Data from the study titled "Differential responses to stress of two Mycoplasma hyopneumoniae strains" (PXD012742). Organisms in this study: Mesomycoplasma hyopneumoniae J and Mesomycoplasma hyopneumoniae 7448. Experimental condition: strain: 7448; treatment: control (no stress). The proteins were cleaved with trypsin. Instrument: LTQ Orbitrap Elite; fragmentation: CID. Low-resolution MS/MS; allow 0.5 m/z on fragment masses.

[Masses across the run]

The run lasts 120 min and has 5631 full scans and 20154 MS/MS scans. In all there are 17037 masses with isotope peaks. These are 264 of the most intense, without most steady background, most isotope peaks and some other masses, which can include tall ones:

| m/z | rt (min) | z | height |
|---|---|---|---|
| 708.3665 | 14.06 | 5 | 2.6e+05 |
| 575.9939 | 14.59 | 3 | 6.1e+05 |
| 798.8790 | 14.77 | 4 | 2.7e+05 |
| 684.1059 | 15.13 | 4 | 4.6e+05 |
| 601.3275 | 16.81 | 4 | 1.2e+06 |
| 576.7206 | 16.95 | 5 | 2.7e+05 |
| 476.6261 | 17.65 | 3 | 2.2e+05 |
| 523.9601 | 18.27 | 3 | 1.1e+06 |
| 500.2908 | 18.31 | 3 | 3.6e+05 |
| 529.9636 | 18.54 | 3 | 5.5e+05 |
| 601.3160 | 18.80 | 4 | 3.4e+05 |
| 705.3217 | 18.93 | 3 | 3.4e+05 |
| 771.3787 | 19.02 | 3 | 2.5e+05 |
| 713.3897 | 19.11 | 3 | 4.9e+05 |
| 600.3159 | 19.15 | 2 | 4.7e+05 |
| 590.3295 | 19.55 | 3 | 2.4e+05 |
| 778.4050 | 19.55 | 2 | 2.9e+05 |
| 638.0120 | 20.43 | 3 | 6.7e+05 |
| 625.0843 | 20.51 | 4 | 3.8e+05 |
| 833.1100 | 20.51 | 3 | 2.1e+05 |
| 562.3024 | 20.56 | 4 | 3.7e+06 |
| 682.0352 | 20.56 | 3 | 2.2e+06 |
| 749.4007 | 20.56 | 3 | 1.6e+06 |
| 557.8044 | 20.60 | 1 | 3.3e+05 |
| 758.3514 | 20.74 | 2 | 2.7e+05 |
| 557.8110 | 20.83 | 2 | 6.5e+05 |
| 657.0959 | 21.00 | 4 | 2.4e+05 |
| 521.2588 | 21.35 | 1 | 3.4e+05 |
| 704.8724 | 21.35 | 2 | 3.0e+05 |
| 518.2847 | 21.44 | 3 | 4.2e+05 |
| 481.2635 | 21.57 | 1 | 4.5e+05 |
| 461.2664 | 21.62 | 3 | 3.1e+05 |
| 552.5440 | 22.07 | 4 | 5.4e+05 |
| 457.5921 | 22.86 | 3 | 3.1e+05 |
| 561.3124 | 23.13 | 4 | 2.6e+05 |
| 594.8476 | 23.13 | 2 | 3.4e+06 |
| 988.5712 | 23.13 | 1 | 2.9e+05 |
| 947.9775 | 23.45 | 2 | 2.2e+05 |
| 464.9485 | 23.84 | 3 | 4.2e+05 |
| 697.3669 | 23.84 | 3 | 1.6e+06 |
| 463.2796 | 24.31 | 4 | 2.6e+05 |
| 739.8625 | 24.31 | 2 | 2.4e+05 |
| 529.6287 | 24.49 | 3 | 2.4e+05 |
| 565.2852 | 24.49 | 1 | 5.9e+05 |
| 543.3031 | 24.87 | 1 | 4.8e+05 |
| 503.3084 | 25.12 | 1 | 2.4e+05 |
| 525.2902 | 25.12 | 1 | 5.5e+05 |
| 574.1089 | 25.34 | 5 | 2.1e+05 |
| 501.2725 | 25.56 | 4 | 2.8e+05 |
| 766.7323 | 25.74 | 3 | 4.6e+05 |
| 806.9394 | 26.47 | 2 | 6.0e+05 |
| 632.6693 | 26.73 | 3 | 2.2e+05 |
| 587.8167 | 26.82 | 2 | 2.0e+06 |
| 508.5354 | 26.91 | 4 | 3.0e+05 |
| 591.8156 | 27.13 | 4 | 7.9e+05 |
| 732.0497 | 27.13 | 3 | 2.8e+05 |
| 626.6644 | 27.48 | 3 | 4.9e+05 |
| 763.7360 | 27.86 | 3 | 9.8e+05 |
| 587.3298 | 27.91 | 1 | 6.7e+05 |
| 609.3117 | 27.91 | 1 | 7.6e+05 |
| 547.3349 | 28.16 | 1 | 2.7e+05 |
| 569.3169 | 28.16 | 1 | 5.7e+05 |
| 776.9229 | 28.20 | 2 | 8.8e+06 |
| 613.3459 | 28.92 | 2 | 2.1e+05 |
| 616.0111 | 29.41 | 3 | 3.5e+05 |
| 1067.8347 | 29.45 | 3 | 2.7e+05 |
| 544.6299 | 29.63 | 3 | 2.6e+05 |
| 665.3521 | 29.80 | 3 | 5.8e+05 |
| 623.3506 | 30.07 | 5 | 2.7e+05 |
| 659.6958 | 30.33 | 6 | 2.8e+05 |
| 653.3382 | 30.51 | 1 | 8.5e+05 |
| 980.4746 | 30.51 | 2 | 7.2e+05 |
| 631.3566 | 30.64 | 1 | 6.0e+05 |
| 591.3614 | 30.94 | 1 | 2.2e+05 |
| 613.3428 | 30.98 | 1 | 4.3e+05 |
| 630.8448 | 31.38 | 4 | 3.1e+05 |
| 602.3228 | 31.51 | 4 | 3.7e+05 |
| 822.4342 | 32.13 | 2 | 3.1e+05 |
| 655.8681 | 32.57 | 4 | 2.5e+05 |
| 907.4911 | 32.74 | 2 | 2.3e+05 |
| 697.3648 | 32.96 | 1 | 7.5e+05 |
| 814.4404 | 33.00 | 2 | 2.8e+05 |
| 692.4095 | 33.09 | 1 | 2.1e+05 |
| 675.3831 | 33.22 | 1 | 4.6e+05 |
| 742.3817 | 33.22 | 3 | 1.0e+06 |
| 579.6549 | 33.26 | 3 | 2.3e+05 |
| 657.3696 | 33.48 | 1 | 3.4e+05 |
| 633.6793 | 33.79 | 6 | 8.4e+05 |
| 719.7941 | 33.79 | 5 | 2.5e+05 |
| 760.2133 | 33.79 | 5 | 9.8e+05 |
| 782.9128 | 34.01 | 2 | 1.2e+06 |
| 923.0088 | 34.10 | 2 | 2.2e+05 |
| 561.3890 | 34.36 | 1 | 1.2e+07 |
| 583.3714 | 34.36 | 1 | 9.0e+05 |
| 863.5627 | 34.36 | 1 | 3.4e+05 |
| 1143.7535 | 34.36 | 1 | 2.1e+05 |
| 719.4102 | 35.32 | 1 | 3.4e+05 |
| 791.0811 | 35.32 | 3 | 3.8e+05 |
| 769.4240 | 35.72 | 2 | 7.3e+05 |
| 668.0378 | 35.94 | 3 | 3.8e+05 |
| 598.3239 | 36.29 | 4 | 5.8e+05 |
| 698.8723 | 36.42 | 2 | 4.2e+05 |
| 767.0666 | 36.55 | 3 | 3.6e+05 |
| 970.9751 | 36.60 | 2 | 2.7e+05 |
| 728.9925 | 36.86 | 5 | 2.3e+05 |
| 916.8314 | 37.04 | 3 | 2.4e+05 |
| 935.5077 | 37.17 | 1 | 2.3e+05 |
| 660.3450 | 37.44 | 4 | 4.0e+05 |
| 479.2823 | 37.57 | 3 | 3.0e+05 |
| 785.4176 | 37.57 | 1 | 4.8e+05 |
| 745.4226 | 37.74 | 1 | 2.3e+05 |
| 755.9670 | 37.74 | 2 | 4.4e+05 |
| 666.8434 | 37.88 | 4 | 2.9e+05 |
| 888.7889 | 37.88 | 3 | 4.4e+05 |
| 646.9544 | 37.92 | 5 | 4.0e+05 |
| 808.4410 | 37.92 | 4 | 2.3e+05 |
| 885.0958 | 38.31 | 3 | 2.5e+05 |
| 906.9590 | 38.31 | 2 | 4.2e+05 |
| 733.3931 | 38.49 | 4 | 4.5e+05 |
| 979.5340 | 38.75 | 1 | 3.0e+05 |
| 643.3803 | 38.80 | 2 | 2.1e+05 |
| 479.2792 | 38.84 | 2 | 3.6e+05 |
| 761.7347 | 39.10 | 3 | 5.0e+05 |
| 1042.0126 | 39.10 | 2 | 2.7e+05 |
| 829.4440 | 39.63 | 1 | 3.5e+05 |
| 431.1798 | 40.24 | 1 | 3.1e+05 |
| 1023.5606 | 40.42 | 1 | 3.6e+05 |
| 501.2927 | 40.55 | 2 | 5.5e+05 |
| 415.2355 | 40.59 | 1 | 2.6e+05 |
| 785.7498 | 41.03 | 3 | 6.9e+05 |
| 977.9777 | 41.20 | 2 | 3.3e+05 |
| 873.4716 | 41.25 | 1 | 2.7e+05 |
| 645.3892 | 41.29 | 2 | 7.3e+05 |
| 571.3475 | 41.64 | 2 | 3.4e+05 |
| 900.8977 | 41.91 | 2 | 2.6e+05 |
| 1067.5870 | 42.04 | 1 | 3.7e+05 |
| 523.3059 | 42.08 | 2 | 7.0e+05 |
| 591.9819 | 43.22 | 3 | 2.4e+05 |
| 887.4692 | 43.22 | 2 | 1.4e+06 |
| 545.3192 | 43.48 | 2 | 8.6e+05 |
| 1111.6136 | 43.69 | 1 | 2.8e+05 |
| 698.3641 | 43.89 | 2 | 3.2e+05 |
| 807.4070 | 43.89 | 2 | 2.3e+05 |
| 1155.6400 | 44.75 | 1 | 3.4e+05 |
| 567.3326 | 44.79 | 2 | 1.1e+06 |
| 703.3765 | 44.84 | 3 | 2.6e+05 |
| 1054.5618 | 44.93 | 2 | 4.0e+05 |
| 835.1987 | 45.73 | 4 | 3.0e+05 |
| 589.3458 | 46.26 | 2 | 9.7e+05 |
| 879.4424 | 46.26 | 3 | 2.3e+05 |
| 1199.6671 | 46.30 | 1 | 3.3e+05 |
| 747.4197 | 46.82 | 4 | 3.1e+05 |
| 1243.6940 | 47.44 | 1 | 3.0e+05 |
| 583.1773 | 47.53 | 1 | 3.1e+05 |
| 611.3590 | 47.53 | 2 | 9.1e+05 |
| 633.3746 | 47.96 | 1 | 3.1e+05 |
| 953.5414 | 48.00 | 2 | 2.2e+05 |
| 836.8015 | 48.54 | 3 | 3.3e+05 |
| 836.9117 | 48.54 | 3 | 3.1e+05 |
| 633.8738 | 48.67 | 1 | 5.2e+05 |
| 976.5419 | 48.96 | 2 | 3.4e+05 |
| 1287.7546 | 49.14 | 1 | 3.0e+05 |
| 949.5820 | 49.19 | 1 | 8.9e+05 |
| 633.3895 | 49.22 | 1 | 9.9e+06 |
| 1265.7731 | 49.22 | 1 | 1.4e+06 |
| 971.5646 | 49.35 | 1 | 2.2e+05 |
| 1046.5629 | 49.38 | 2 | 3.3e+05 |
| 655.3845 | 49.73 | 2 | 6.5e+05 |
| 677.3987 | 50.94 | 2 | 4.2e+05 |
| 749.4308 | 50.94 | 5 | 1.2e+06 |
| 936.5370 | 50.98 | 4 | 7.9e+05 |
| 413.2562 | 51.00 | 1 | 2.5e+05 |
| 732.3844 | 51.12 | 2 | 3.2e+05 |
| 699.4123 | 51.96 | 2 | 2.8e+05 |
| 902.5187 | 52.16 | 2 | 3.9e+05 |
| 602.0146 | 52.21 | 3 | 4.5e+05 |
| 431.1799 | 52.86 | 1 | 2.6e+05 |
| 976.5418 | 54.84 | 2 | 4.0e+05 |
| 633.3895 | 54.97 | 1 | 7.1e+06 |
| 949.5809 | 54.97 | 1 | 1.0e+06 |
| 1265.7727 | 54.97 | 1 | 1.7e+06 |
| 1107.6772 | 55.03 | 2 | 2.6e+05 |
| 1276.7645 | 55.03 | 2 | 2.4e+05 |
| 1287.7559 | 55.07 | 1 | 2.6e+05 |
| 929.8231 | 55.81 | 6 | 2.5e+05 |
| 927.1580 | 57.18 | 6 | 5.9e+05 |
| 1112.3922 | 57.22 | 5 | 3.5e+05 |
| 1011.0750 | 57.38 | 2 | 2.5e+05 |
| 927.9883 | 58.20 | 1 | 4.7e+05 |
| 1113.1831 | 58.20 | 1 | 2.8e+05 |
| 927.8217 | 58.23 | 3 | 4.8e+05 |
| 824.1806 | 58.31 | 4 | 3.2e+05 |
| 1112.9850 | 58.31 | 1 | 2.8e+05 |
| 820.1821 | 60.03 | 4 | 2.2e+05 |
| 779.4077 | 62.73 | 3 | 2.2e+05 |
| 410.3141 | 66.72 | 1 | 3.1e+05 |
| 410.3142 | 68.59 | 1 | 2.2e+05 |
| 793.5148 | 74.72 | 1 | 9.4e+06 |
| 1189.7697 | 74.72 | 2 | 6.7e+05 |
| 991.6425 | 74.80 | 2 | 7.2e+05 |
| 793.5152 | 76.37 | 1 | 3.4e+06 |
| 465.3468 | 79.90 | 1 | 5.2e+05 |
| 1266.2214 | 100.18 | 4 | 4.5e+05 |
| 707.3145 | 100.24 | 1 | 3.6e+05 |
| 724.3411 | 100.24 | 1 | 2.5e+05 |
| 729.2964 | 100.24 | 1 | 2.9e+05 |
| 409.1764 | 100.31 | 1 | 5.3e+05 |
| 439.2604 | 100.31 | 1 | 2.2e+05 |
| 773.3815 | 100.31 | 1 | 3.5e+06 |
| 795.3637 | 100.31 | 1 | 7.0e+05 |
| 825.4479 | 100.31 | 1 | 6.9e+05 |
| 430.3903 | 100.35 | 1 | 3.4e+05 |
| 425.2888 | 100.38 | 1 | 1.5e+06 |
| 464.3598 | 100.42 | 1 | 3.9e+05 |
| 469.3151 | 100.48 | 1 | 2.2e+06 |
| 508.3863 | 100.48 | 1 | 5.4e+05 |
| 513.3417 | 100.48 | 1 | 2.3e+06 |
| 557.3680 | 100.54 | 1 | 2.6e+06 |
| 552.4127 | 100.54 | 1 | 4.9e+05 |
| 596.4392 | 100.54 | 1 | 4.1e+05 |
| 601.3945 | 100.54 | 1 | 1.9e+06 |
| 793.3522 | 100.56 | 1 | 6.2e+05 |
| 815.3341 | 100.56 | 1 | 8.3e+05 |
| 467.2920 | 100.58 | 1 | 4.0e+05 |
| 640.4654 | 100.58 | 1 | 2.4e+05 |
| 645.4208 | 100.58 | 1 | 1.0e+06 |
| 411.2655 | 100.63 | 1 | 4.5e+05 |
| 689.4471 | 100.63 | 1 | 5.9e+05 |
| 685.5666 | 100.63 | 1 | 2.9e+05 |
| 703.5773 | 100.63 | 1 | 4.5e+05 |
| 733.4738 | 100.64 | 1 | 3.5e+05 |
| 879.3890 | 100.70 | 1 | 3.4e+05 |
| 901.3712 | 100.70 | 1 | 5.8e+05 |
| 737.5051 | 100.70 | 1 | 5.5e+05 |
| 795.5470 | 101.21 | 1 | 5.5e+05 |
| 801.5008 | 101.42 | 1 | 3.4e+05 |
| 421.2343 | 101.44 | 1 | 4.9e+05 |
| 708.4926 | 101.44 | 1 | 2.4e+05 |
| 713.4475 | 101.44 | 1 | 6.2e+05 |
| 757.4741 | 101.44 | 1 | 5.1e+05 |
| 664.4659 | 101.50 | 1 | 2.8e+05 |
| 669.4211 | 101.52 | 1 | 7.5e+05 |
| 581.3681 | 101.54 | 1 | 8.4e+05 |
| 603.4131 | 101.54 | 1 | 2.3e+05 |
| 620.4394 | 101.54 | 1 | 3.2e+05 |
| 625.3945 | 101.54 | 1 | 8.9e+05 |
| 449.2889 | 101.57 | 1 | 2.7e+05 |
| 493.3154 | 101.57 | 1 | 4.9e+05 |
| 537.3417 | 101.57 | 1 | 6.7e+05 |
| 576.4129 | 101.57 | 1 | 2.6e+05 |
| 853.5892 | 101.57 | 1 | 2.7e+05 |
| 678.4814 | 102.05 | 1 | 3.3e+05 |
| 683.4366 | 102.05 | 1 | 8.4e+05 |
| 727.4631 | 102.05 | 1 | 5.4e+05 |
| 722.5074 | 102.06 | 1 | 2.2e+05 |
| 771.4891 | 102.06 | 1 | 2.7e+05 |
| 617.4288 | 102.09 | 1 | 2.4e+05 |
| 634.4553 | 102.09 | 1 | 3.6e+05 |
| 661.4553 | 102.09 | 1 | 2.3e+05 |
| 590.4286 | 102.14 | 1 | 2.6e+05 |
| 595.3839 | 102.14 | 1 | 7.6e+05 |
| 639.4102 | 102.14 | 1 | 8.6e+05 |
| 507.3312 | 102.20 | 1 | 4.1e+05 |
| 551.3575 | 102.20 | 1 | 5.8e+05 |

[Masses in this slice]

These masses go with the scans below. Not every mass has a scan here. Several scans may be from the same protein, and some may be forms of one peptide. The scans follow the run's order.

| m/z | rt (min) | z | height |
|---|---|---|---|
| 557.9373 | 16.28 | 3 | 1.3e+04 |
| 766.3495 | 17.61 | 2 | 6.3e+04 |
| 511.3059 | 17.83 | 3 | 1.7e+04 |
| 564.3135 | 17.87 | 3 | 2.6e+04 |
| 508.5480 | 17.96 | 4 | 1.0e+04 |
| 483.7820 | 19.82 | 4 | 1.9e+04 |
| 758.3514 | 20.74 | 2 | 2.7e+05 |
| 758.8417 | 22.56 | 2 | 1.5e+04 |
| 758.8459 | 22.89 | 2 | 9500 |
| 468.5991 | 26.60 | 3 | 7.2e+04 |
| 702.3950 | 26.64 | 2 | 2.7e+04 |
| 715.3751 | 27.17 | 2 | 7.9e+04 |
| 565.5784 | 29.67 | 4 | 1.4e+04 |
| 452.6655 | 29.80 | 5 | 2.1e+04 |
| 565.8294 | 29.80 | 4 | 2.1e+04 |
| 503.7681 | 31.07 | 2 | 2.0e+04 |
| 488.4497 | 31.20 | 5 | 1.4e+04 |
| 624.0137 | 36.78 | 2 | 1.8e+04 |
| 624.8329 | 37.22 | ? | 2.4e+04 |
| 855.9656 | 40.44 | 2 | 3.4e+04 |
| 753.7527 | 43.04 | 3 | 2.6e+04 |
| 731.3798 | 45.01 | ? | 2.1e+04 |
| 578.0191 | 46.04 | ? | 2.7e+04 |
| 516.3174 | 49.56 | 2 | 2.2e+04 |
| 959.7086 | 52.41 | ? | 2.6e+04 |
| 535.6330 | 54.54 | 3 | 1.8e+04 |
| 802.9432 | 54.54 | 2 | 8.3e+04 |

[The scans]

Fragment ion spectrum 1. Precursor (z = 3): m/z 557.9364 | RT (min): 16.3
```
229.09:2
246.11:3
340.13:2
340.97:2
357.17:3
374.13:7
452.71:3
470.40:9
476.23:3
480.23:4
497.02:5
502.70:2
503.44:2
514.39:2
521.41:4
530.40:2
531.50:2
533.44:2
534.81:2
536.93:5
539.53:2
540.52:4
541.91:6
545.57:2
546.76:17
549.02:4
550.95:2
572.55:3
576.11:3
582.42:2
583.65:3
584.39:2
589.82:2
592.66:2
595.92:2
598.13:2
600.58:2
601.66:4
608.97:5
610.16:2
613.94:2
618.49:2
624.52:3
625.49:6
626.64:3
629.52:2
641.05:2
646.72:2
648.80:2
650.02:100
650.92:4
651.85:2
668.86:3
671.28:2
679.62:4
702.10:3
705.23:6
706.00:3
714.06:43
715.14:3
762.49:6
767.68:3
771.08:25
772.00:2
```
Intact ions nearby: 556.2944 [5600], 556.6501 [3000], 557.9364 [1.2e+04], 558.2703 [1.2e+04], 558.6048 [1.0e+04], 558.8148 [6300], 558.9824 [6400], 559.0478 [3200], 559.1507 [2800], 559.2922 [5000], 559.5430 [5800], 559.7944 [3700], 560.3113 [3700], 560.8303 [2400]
What each peak is:
| m/z | ion |
|---|---|
| 650.02 | y11++ |
| 714.06 | y12++ +Q |
| 771.08 | y13++ +N |
| 246.11 | b2 +MN |
| 374.13 | b3 +Q |
| 470.40 | y12-H2O+++ |
Plausible peptides:
#1 MNQPELSYYGTGRR 99%
From: Small ribosomal subunit protein uS9 (rpsI, Q4A777)

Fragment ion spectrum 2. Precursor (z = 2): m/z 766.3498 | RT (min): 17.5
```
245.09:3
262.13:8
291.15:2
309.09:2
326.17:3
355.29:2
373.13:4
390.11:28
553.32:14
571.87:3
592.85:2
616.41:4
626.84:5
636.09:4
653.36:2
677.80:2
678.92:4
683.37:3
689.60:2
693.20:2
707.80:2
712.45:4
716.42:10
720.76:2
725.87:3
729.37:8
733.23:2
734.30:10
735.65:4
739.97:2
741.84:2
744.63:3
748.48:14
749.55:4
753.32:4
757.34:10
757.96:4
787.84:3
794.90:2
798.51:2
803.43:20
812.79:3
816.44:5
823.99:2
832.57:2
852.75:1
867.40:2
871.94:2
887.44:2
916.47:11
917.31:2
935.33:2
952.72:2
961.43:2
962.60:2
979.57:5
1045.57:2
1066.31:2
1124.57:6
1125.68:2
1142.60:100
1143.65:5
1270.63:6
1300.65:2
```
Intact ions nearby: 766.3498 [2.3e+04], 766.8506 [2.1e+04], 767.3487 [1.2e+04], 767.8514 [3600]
What each peak is:
| m/z | ion |
|---|---|
| 553.32 | y5 |
| 716.42 | y6 +Y |
| 803.43 | y7 +S |
| 916.47 | y8 +L |
| 1142.60 | y10 +PE |
| 571.87 | y10++ |
| 1270.63 | y11 +Q |
| 636.09 | y11++ |
| 262.13 | b2 +M(+15.99)N |
| 616.41 | b5 +QPE |
| 729.37 | b6 +L |
| 816.44 | b7 +S |
| 979.57 | b8 +Y |
| 245.09 | b2-NH3 |
| 373.13 | b3-NH3 |
| 712.45 | b6-NH3 |
| 961.43 | b8-H2O |
| 390.11 | b3 or y4 |
| 757.34 | precursor-H2O++ |
| 917.31 | y8 isotope |
| 1143.65 | y10 isotope |
Plausible peptides:
#1 M(+15.99)NQPELSYYGTGR 99%
From: Small ribosomal subunit protein uS9 (rpsI, Q4A777)

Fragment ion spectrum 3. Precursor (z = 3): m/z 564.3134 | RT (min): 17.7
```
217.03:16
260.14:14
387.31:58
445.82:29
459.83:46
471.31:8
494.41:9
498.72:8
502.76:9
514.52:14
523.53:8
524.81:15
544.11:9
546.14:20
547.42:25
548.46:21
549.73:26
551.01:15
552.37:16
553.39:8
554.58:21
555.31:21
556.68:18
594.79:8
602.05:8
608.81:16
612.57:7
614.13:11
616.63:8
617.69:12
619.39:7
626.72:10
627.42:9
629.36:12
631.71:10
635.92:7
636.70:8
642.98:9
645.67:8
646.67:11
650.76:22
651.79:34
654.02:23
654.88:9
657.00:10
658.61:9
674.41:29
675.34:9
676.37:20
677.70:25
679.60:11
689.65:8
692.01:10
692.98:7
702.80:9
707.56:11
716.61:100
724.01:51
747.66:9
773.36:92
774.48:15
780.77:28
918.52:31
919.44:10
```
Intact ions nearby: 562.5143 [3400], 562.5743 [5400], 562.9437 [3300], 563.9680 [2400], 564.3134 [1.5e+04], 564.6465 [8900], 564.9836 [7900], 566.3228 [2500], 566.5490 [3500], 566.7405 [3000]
What each peak is:
| m/z | ion |
|---|---|
| 260.14 | y2 +LK |
| 547.42 | y5 +SAE |
| 676.37 | y6 +E |
| 773.36 | y7 +P |
| 387.31 | y7++ |
| 724.01 | y12++ |
| 780.77 | y13++ +I |
| 918.52 | b7 |
| 459.83 | b7++ |
| 616.63 | b10++ +PES |
| 651.79 | b11++ +A |
| 716.61 | b12++ +E |
| 642.98 | b11-H2O++ |
| 707.56 | b12-H2O++ |
| 774.48 | y7 isotope |
| 919.44 | b7 isotope |
Plausible peptides:
#1 MIKREFLPESAELK 99%
From: Trigger factor (tig, Q4A8L6)

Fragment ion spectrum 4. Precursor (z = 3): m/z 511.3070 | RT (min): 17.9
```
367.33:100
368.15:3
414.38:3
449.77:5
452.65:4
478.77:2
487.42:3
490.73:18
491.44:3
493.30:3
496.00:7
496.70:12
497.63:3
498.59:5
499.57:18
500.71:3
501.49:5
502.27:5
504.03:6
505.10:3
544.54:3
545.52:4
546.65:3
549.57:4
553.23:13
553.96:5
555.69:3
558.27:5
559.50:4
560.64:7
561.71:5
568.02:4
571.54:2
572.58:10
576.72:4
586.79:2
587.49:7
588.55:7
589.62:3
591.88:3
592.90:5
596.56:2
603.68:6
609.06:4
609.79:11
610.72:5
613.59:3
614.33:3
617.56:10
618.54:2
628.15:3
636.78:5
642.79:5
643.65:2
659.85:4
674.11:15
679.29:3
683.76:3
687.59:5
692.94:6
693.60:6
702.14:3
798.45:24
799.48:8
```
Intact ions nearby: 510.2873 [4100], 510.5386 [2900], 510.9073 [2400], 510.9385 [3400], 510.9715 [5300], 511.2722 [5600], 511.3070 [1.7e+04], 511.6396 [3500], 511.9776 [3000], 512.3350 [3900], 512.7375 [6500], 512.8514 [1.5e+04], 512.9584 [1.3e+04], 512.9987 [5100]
What each peak is:
| m/z | ion |
|---|---|
| 367.33 | y6++ |
| 617.56 | y11++ |
| 674.11 | y12++ +L |
| 798.45 | b8 |
| 553.23 | y10++ or y5-NH3 |
| 799.48 | b8 isotope |
Plausible peptides:
#1 ALLKVSADYRPGLK selected as M+1 99%
From: Small ribosomal subunit protein uS9 (rpsI, Q4A777)

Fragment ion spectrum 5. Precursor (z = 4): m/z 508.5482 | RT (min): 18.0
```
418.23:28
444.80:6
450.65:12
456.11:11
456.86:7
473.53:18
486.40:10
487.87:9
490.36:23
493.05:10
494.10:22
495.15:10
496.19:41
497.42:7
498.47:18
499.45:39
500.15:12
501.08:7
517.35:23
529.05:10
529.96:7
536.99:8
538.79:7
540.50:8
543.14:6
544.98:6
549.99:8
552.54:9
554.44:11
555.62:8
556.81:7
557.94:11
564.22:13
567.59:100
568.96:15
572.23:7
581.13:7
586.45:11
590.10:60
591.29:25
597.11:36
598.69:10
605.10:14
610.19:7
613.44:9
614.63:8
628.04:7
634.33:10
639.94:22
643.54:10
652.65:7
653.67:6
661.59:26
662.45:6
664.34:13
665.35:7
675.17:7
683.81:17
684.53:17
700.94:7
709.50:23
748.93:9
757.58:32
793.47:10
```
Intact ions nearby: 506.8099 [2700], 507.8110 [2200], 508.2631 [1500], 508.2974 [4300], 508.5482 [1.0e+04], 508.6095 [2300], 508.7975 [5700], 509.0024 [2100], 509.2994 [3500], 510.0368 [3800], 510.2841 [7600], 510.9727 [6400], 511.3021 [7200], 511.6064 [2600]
What each peak is:
| m/z | ion |
|---|---|
| 418.23 | y4 |
| 517.35 | y5 +V |
| 664.34 | y6 +F |
| 793.47 | y7 +E |
| 709.50 | y13++ |
| 597.11 | y16+++ +ENK |
| 613.44 | b5 |
| 757.58 | b13++ |
| 665.35 | y6 isotope |
Plausible peptides:
#1 IKENKPAKLTNEFVASLK selected as M+1 70%
#2 IKEN(+0.98)KPAKLTNEFVASLK 15%
From: Trigger factor (tig, Q4A8L6)

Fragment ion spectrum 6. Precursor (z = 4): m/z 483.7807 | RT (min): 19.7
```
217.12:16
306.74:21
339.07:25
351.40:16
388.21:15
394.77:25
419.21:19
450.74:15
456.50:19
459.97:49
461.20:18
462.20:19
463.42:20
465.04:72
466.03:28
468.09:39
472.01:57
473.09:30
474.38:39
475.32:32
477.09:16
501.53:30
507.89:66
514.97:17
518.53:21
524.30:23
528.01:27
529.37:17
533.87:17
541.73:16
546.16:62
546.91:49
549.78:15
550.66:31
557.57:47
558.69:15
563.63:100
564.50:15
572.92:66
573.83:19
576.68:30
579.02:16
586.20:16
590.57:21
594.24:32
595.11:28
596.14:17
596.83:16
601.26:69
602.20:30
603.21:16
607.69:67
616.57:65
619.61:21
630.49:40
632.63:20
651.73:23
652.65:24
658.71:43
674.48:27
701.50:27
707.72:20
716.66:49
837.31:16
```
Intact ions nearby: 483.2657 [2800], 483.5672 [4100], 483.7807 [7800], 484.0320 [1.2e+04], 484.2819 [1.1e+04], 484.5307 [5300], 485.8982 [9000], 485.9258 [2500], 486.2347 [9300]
Relative to scan 3, the neutral mass is about 241.18 Da heavier. Shared peaks include scan 3's b10++ and b12++. Shifted by that mass, divided by the ion's charge: scan 3's y2 to 501.53 (y4 here), y7++ to 507.89 (y9++ here).
What each peak is:
| m/z | ion |
|---|---|
| 501.53 | y4 |
| 630.49 | y5 +E |
| 701.50 | y6 +A |
| 507.89 | y9++ +PES |
| 563.63 | y14+++ |
| 601.26 | y15+++ +I |
| 529.37 | b4 |
| 572.92 | b9++ |
| 616.57 | b10++ +S |
| 716.66 | b12++ +AE |
| 837.31 | b14++ +LK |
Plausible peptides:
#1 MIKREFLPESAELKIK 99%
From: Trigger factor (tig, Q4A8L6)

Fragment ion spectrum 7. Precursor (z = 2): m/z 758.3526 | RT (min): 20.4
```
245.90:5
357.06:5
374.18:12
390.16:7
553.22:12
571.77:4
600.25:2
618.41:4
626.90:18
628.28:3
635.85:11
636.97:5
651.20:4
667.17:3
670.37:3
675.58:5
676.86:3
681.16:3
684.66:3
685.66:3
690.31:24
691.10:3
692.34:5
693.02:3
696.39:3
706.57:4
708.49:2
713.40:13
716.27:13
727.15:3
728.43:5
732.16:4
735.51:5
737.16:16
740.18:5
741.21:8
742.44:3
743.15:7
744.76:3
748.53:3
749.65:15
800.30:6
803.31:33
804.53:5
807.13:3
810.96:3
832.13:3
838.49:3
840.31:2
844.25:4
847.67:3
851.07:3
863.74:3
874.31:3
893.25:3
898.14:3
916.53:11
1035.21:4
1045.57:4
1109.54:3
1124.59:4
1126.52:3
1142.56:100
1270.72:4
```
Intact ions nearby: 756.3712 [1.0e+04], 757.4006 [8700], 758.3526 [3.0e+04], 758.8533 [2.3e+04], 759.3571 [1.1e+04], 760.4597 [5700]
Against scan 2, the neutral mass is about 15.99 Da lighter. Shared peaks include scan 2's y5, y6, y7, y8, y10, y10++ and y11++. Shifted by that mass: scan 2's b5 to 600.25, b6 to 713.40, b7 to 800.30.
What each peak is:
| m/z | ion |
|---|---|
| 390.16 | y4 |
| 553.22 | y5 +Y |
| 716.27 | y6 +Y |
| 803.31 | y7 +S |
| 916.53 | y8 +L |
| 1045.57 | y9 +E |
| 1142.56 | y10 +P |
| 571.77 | y10++ |
| 635.85 | y11++ +Q |
| 374.18 | b3 +MNQ |
| 600.25 | b5 +PE |
| 713.40 | b6 +L |
| 800.30 | b7 +S |
| 1126.52 | b9 +YY |
| 626.90 | y11-H2O++ |
| 357.06 | b3-NH3 |
Plausible peptides:
#1 MNQPELSYYGTGR 99%
From: Small ribosomal subunit protein uS9 (rpsI, Q4A777)

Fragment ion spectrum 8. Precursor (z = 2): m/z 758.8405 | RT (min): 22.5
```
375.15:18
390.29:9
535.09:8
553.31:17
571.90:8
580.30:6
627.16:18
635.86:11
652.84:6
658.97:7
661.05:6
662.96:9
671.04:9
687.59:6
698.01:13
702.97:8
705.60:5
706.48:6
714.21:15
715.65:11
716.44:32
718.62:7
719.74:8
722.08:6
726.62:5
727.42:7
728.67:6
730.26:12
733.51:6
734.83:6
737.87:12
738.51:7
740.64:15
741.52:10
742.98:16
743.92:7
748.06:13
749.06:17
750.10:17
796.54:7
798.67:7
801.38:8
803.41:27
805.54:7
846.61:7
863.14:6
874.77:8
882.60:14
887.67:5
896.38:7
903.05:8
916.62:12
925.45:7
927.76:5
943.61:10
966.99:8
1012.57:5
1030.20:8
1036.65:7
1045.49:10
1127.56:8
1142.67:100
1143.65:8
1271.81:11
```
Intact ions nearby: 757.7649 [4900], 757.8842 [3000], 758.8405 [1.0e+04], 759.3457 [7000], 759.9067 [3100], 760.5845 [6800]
Relative to scan 7, this peptide measures about 0.98 Da heavier. Recurring here: scan 7's y5, y6, y7, y8, y9, y10, y10++ and y11++.
What each peak is:
| m/z | ion |
|---|---|
| 390.29 | y4 |
| 553.31 | y5 +Y |
| 716.44 | y6 +Y |
| 803.41 | y7 +S |
| 916.62 | y8 +L |
| 1045.49 | y9 +E |
| 1142.67 | y10 +P |
| 571.90 | y10++ |
| 635.86 | y11++ +Q |
| 375.15 | b3 +MN(+0.98)Q |
| 714.21 | b6 +PEL |
| 801.38 | b7 +S |
| 1127.56 | b9 +YY |
| 1143.65 | y10 isotope |
Plausible peptides:
#1 MN(+0.98)QPELSYYGTGR 75%
#2 MNQ(+0.98)PELSYYGTGR 20%
From: Small ribosomal subunit protein uS9 (rpsI, Q4A777)

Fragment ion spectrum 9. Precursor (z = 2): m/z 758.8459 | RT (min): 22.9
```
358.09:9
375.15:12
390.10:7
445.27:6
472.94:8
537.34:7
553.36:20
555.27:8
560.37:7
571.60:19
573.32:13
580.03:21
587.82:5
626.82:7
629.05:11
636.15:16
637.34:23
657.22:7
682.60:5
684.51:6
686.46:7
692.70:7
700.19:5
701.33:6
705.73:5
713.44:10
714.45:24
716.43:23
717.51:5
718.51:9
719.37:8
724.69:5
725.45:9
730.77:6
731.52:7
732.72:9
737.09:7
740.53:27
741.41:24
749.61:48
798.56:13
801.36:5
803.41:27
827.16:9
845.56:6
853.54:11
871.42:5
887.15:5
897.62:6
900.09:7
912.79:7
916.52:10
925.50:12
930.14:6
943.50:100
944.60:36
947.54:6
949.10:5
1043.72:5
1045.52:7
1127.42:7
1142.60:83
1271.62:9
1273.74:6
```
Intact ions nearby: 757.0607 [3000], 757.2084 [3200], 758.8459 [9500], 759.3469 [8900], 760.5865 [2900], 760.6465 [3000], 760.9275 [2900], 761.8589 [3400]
Relative to scan 7, the neutral mass is about 0.99 Da heavier. Recurring here: that scan's y5, y6, y7, y8, y9 and y10.
What each peak is:
| m/z | ion |
|---|---|
| 553.36 | y5 |
| 716.43 | y6 +Y |
| 803.41 | y7 +S |
| 916.52 | y8 +L |
| 1045.52 | y9 +E |
| 1142.60 | y10 +P |
| 1271.62 | y11 +Q(+0.98) |
| 375.15 | b3 +MNQ(+0.98) |
| 714.45 | b6 +PEL |
| 801.36 | b7 +S |
| 1127.42 | b9 +YY |
| 358.09 | b3-NH3 |
| 947.54 | b8-NH3 |
| 573.32 | a5 |
| 686.46 | a6 |
| 749.61 | precursor-H2O++ |
| 717.51 | y6 isotope |
Plausible peptides:
#1 MNQ(+0.98)PELSYYGTGR 70%
#2 MN(+0.98)QPELSYYGTGR 25%
From: Small ribosomal subunit protein uS9 (rpsI, Q4A777)

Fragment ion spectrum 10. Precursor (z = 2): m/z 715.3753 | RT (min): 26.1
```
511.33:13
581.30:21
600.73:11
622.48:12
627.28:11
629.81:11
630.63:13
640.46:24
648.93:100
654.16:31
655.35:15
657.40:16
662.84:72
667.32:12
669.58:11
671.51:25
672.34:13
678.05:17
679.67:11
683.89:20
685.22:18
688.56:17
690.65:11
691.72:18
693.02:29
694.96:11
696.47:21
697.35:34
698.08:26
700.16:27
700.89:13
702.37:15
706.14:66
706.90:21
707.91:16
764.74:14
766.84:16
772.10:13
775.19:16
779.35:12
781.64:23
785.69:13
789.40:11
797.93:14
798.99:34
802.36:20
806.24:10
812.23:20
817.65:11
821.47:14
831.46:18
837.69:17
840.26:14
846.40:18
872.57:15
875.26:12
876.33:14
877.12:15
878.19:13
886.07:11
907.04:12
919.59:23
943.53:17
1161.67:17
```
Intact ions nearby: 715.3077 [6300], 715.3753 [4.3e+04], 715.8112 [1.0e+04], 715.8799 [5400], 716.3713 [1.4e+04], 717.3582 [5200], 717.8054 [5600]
What each peak is: no ion series assigned
Plausible peptides: none found

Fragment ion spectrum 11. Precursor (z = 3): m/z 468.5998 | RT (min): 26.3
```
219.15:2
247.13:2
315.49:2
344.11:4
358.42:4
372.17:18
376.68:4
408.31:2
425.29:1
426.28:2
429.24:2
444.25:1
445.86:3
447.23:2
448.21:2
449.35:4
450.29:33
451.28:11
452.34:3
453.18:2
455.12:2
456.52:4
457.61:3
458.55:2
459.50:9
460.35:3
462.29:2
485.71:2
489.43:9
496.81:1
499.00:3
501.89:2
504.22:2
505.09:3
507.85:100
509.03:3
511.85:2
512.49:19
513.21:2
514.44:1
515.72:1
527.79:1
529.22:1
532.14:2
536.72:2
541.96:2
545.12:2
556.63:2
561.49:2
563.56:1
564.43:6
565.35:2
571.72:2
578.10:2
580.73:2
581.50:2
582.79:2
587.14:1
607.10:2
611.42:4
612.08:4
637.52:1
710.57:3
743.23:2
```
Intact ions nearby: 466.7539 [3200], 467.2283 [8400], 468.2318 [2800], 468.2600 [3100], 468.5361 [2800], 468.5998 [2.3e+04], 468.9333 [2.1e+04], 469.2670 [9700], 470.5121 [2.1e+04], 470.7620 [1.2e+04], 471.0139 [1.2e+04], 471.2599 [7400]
What each peak is:
| m/z | ion |
|---|---|
| 459.50 | y8++ |
| 507.85 | y9++ +P |
| 450.29 | y8-H2O++ |
| 372.17 | b3-H2O |
Plausible peptides:
#1 EFLPESAELKIK 80%
From: Trigger factor (tig, Q4A8L6), if the peptide is right

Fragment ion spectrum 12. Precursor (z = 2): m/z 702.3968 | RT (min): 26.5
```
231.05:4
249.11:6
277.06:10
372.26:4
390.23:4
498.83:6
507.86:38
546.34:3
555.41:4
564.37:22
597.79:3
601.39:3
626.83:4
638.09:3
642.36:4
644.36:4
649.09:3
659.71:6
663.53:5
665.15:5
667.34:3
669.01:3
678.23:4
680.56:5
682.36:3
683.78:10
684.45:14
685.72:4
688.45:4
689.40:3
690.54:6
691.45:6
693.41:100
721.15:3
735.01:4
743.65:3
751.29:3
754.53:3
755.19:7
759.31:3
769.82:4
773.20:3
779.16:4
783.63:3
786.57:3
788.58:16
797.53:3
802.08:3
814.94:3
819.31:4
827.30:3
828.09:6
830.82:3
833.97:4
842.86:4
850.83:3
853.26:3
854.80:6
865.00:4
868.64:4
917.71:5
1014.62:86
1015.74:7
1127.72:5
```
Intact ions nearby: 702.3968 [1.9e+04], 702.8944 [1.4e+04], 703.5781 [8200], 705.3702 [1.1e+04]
What each peak is:
| m/z | ion |
|---|---|
| 788.58 | y7 |
| 1014.62 | y9 +PE |
| 507.86 | y9++ |
| 1127.72 | y10 +L |
| 564.37 | y10++ |
| 277.06 | b2 +EF |
| 390.23 | b3 +L |
| 684.45 | y6-NH3 |
| 372.26 | b3-H2O |
| 249.11 | a2 |
| 693.41 | precursor-H2O++ |
| 1015.74 | y9 isotope |
Plausible peptides:
#1 EFLPESAELKIK 85%
From: Trigger factor (tig, Q4A8L6)

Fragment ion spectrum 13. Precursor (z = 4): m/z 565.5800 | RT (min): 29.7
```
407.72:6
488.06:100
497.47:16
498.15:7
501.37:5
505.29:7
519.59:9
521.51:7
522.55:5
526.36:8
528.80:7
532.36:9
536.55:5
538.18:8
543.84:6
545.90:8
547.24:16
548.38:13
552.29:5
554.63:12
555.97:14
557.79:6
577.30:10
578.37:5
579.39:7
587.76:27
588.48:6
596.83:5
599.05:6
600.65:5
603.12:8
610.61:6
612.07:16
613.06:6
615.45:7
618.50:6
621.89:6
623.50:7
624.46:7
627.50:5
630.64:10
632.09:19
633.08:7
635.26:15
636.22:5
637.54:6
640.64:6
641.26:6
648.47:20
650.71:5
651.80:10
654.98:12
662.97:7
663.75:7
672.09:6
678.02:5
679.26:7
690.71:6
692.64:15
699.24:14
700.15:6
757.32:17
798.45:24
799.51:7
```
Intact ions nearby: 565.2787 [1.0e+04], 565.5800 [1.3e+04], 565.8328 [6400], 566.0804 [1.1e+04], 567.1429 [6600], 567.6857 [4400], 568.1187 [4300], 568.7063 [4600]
What each peak is:
| m/z | ion |
|---|---|
| 577.30 | y5 |
| 648.47 | y6 +A |
| 488.06 | y13+++ |
| 654.98 | y18+++ |
| 798.45 | b8 |
| 757.32 | b14++ |
| 692.64 | y19+++ or b13++ |
| 799.51 | b8 isotope |
Plausible peptides:
#1 ALLKVSADYRPGLKVAGMLTR 95%
From: Small ribosomal subunit protein uS9 (rpsI, Q4A777)

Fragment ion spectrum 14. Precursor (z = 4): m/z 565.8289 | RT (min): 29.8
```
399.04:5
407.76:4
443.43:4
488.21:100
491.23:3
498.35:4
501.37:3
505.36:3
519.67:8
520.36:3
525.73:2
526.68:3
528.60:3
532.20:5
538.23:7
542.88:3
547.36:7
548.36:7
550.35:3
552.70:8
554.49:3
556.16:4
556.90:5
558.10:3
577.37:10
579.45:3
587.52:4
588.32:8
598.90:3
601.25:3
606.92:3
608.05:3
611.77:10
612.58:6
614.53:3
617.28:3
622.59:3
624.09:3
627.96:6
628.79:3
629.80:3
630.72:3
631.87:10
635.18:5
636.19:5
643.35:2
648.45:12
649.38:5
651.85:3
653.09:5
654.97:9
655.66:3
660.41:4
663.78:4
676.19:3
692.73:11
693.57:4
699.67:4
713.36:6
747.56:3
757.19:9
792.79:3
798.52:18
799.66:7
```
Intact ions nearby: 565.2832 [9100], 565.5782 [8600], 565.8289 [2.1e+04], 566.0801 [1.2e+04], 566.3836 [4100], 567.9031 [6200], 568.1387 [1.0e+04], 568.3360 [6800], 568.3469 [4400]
What each peak is:
| m/z | ion |
|---|---|
| 520.36 | y4 |
| 577.37 | y5 +G |
| 648.45 | y6 +A |
| 747.56 | y7 +V |
| 488.21 | y13+++ |
| 654.97 | y18+++ |
| 798.52 | b8 |
| 757.19 | b14++ |
| 692.73 | y19+++ or b13++ |
| 649.38 | y6 isotope |
| 799.66 | b8 isotope |
Plausible peptides:
#1 ALLKVSADYRPGLKVAGMLTR selected as M+1 99%
From: Small ribosomal subunit protein uS9 (rpsI, Q4A777)

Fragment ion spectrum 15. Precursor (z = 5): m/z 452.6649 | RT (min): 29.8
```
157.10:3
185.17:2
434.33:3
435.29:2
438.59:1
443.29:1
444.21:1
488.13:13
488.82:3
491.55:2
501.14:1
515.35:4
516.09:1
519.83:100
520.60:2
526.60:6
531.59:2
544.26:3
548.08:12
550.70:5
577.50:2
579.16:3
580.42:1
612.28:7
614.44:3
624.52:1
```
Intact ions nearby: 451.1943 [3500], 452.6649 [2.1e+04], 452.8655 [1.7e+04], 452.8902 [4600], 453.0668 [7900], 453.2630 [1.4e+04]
What each peak is:
| m/z | ion |
|---|---|
| 577.50 | y5 |
| 488.13 | y13+++ |
| 526.60 | y14+++ +D |
| 579.16 | y16+++ +SA |
Plausible peptides:
#1 ALLKVSADYRPGLKVAGMLTR 90%
From: Small ribosomal subunit protein uS9 (rpsI, Q4A777)

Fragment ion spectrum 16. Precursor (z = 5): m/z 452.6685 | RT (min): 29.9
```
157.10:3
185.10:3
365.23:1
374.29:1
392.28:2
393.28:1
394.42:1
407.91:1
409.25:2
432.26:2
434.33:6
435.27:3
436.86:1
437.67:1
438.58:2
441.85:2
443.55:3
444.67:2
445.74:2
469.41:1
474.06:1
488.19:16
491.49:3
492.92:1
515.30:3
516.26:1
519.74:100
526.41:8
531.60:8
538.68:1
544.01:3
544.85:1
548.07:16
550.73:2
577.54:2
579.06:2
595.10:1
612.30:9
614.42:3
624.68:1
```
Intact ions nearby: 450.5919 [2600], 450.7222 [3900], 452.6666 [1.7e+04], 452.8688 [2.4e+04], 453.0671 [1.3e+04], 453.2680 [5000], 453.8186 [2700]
What each peak is:
| m/z | ion |
|---|---|
| 488.19 | y13+++ |
| 185.10 | b2 +AL |
| 612.30 | b6 |
Plausible peptides:
#1 ALLKVSADYRPGLKVAGMLTR 90%
From: Small ribosomal subunit protein uS9 (rpsI, Q4A777)

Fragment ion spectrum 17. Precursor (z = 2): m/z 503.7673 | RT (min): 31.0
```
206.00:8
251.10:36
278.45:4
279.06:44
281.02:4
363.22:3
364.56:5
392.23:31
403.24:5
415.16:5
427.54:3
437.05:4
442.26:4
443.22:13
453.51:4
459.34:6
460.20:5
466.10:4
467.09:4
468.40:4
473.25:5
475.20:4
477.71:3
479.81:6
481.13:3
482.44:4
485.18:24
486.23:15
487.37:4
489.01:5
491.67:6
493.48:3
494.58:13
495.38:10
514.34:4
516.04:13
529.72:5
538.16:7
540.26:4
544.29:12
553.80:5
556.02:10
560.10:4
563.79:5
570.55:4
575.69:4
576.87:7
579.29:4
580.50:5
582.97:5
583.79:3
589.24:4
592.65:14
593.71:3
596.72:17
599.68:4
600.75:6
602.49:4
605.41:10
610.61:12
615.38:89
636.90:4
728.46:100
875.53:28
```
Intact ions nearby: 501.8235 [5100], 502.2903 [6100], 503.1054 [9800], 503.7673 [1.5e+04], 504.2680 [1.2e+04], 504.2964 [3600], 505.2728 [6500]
What each peak is:
| m/z | ion |
|---|---|
| 615.38 | y5 |
| 728.46 | y6 +L |
| 875.53 | y7 +F |
| 279.06 | b2 +MF |
| 392.23 | b3 +L |
| 251.10 | a2 |
| 494.58 | precursor-H2O++ |
Plausible peptides:
#1 MFLPELEK 85%
From: Trigger factor (tig, Q4A8L6)

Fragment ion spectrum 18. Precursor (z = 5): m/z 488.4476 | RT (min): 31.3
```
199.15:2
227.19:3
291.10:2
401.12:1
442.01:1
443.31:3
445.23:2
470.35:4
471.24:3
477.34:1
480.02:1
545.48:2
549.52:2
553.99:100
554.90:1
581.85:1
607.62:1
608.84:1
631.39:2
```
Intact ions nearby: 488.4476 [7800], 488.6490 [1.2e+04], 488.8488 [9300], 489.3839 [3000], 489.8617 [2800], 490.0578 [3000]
What each peak is:
| m/z | ion |
|---|---|
| 549.52 | y4 |
| 553.99 | y9++ |
Plausible peptides:
#1 AELGQTFRAGWNNNSDKNFLR 25%
From: Uncharacterized protein (CIB43_00303, A0A223M9L7), if the peptide is right

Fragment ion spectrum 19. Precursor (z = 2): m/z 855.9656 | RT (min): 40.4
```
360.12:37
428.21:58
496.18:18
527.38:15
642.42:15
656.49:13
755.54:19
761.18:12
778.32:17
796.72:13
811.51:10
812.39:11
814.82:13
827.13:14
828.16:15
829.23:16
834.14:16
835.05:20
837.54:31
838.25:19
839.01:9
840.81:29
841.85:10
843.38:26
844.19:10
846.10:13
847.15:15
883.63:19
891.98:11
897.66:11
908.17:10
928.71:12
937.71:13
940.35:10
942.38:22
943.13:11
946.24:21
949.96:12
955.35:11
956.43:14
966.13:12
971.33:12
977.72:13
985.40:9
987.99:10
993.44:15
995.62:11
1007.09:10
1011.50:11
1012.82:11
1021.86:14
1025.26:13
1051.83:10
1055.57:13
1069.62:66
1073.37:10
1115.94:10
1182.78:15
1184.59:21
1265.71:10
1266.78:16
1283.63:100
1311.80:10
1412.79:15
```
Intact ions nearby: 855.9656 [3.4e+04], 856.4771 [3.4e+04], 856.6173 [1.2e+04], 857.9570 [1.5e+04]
What each peak is:
| m/z | ion |
|---|---|
| 428.21 | y4 |
| 527.38 | y5 +V |
| 755.54 | y7 +VE |
| 883.63 | y8 +Q |
| 1069.62 | y10 +GE |
| 1182.78 | y11 +I |
| 1311.80 | y12 +E |
| 1412.79 | y13 +T |
| 642.42 | b6 |
| 956.43 | b9 +GEQ |
| 1055.57 | b10 +V |
| 1184.59 | b11 +E |
| 1283.63 | b12 +V |
| 811.51 | b8-NH3 |
| 1265.71 | b12-H2O |
| 656.49 | y6 or y12++ |
| 847.15 | precursor-H2O++ |
Plausible peptides:
#1 NALTEIGEQVEVPLAK 99%
From: Trigger factor (tig, Q4A8L6)

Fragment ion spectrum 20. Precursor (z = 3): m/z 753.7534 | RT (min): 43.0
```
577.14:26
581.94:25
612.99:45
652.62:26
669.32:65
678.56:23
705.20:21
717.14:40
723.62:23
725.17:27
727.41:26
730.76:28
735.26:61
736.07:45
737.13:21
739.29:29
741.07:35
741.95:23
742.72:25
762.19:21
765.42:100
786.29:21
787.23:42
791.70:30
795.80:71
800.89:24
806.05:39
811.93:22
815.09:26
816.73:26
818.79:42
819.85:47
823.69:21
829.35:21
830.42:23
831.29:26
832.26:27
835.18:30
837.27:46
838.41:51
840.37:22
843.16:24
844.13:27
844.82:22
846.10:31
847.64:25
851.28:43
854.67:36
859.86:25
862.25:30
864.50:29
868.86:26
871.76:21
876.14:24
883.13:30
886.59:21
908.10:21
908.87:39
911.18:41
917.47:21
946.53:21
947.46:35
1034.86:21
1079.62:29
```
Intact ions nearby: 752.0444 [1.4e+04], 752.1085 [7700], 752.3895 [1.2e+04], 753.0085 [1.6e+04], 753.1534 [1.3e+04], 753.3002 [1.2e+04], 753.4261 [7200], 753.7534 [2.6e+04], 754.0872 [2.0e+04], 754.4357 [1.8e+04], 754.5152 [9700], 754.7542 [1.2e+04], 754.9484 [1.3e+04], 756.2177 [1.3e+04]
What each peak is:
| m/z | ion |
|---|---|
| 765.42 | y6 |
| 864.50 | y7 +V |
| 795.80 | y14++ |
| 669.32 | b6 |
| 791.70 | b15++ |
| 1079.62 | y9 or b10 |
Plausible peptides:
#1 IKDALQPLSITNTVSEFNIR 65%
From: Small ribosomal subunit protein uS9 (rpsI, Q4A777), if the peptide is right

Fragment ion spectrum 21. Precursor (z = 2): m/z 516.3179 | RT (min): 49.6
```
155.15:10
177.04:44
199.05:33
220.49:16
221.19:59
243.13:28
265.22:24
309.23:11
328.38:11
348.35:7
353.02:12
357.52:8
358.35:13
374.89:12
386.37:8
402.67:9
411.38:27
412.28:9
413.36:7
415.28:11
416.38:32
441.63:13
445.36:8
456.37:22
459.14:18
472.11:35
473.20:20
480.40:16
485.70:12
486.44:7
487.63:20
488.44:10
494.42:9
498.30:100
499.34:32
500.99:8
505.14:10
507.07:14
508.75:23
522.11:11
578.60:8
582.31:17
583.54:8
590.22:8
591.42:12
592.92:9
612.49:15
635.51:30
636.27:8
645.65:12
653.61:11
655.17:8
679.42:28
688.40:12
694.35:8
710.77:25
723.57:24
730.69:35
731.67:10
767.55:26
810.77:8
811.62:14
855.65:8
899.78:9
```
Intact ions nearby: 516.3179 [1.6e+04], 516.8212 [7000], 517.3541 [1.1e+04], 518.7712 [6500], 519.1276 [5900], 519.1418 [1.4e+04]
What each peak is: no ion series assigned
Plausible peptides: no reliable match

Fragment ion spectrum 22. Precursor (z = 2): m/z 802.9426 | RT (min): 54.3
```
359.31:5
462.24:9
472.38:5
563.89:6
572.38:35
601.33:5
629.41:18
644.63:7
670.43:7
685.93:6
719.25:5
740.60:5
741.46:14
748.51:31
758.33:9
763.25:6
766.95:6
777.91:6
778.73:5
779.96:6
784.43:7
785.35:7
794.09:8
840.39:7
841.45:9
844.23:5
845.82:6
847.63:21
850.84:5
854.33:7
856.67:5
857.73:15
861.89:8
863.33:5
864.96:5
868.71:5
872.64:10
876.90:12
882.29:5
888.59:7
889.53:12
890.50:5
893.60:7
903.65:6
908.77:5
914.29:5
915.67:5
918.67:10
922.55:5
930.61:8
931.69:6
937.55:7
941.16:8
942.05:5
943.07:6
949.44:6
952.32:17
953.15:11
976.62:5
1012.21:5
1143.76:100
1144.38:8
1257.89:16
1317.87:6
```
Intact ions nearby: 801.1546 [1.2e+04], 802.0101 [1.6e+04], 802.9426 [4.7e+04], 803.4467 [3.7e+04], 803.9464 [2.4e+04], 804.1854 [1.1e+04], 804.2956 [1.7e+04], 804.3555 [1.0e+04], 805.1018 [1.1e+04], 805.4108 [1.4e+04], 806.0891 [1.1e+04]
What each peak is:
| m/z | ion |
|---|---|
| 359.31 | y3 +ALR |
| 472.38 | y4 +L |
| 601.33 | y5 +E |
| 748.51 | y6 +F |
| 847.63 | y7 +V |
| 918.67 | y8 +A |
| 1143.76 | y10 +PQ |
| 572.38 | y10++ |
| 1257.89 | y11 +N |
| 629.41 | y11++ |
| 462.24 | b4 |
| 758.33 | b7 +PQA |
| 857.73 | b8 +V |
| 1317.87 | b12 |
| 670.43 | b6-NH3 |
| 740.60 | b7-H2O |
| 741.46 | b7-NH3 |
| 976.62 | a9 |
| 794.09 | precursor-H2O++ |
Plausible peptides:
#1 AYLNPQAVFELALR 99%
From: Trigger factor (tig, Q4A8L6)

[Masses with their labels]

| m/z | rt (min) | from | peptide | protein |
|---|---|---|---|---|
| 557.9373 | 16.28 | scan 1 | MNQPELSYYGTGRR | rpsI |
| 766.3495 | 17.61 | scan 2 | M(+15.99)NQPELSYYGTGR | rpsI |
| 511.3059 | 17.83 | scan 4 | ALLKVSADYRPGLK selected as M+1 | rpsI |
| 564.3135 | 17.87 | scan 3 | MIKREFLPESAELK | tig |
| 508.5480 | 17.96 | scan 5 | IKENKPAKLTNEFVASLK selected as M+1 (uncertain) | tig |
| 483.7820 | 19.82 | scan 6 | MIKREFLPESAELKIK | tig |
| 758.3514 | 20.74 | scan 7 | MNQPELSYYGTGR | rpsI |
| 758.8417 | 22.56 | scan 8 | MN(+0.98)QPELSYYGTGR (site uncertain) | rpsI |
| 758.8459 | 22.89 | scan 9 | MNQ(+0.98)PELSYYGTGR (site uncertain) | rpsI |
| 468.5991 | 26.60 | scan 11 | EFLPESAELKIK (uncertain) | tig, if the peptide is right |
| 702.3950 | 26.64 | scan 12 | EFLPESAELKIK | tig |
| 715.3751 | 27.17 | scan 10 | probably an ethoxylated polymer, one of a series with steps of C2H4O | - |
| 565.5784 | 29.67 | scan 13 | ALLKVSADYRPGLKVAGMLTR | rpsI |
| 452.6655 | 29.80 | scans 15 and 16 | ALLKVSADYRPGLKVAGMLTR | rpsI |
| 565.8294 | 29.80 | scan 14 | ALLKVSADYRPGLKVAGMLTR selected as M+1 | rpsI |
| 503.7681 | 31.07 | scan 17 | MFLPELEK | tig |
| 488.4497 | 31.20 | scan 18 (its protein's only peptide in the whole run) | AELGQTFRAGWNNNSDKNFLR (only a guess) | Uncharacterized protein (A0A223M9L7), if the peptide is right (rests on one peptide) |
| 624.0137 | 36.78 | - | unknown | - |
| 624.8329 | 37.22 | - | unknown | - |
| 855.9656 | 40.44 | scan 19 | NALTEIGEQVEVPLAK | tig |
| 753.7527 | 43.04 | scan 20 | IKDALQPLSITNTVSEFNIR (uncertain) | rpsI, if the peptide is right |
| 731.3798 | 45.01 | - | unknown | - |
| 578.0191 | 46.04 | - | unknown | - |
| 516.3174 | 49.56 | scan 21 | unknown | - |
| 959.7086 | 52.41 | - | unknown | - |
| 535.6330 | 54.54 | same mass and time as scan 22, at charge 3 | AYLNPQAVFELALR | tig |
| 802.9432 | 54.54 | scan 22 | AYLNPQAVFELALR | tig |

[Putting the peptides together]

- Scans 1, 2, 4, 7, 8, 9, 13, 14, 15 and 16: 4 peptides of Small ribosomal subunit protein uS9 (rpsI, Q4A777). These scans cover residues 1-14 and 88-108 of its 132 residues. Scan 20 may belong here too.
- Scans 3, 5, 6, 12, 17, 19 and 22: 7 peptides of Trigger factor (tig, Q4A8L6). These scans cover residues 1-16, 56-77, 242-259 and 292-307 of its 442 residues. Scan 11 may belong here too.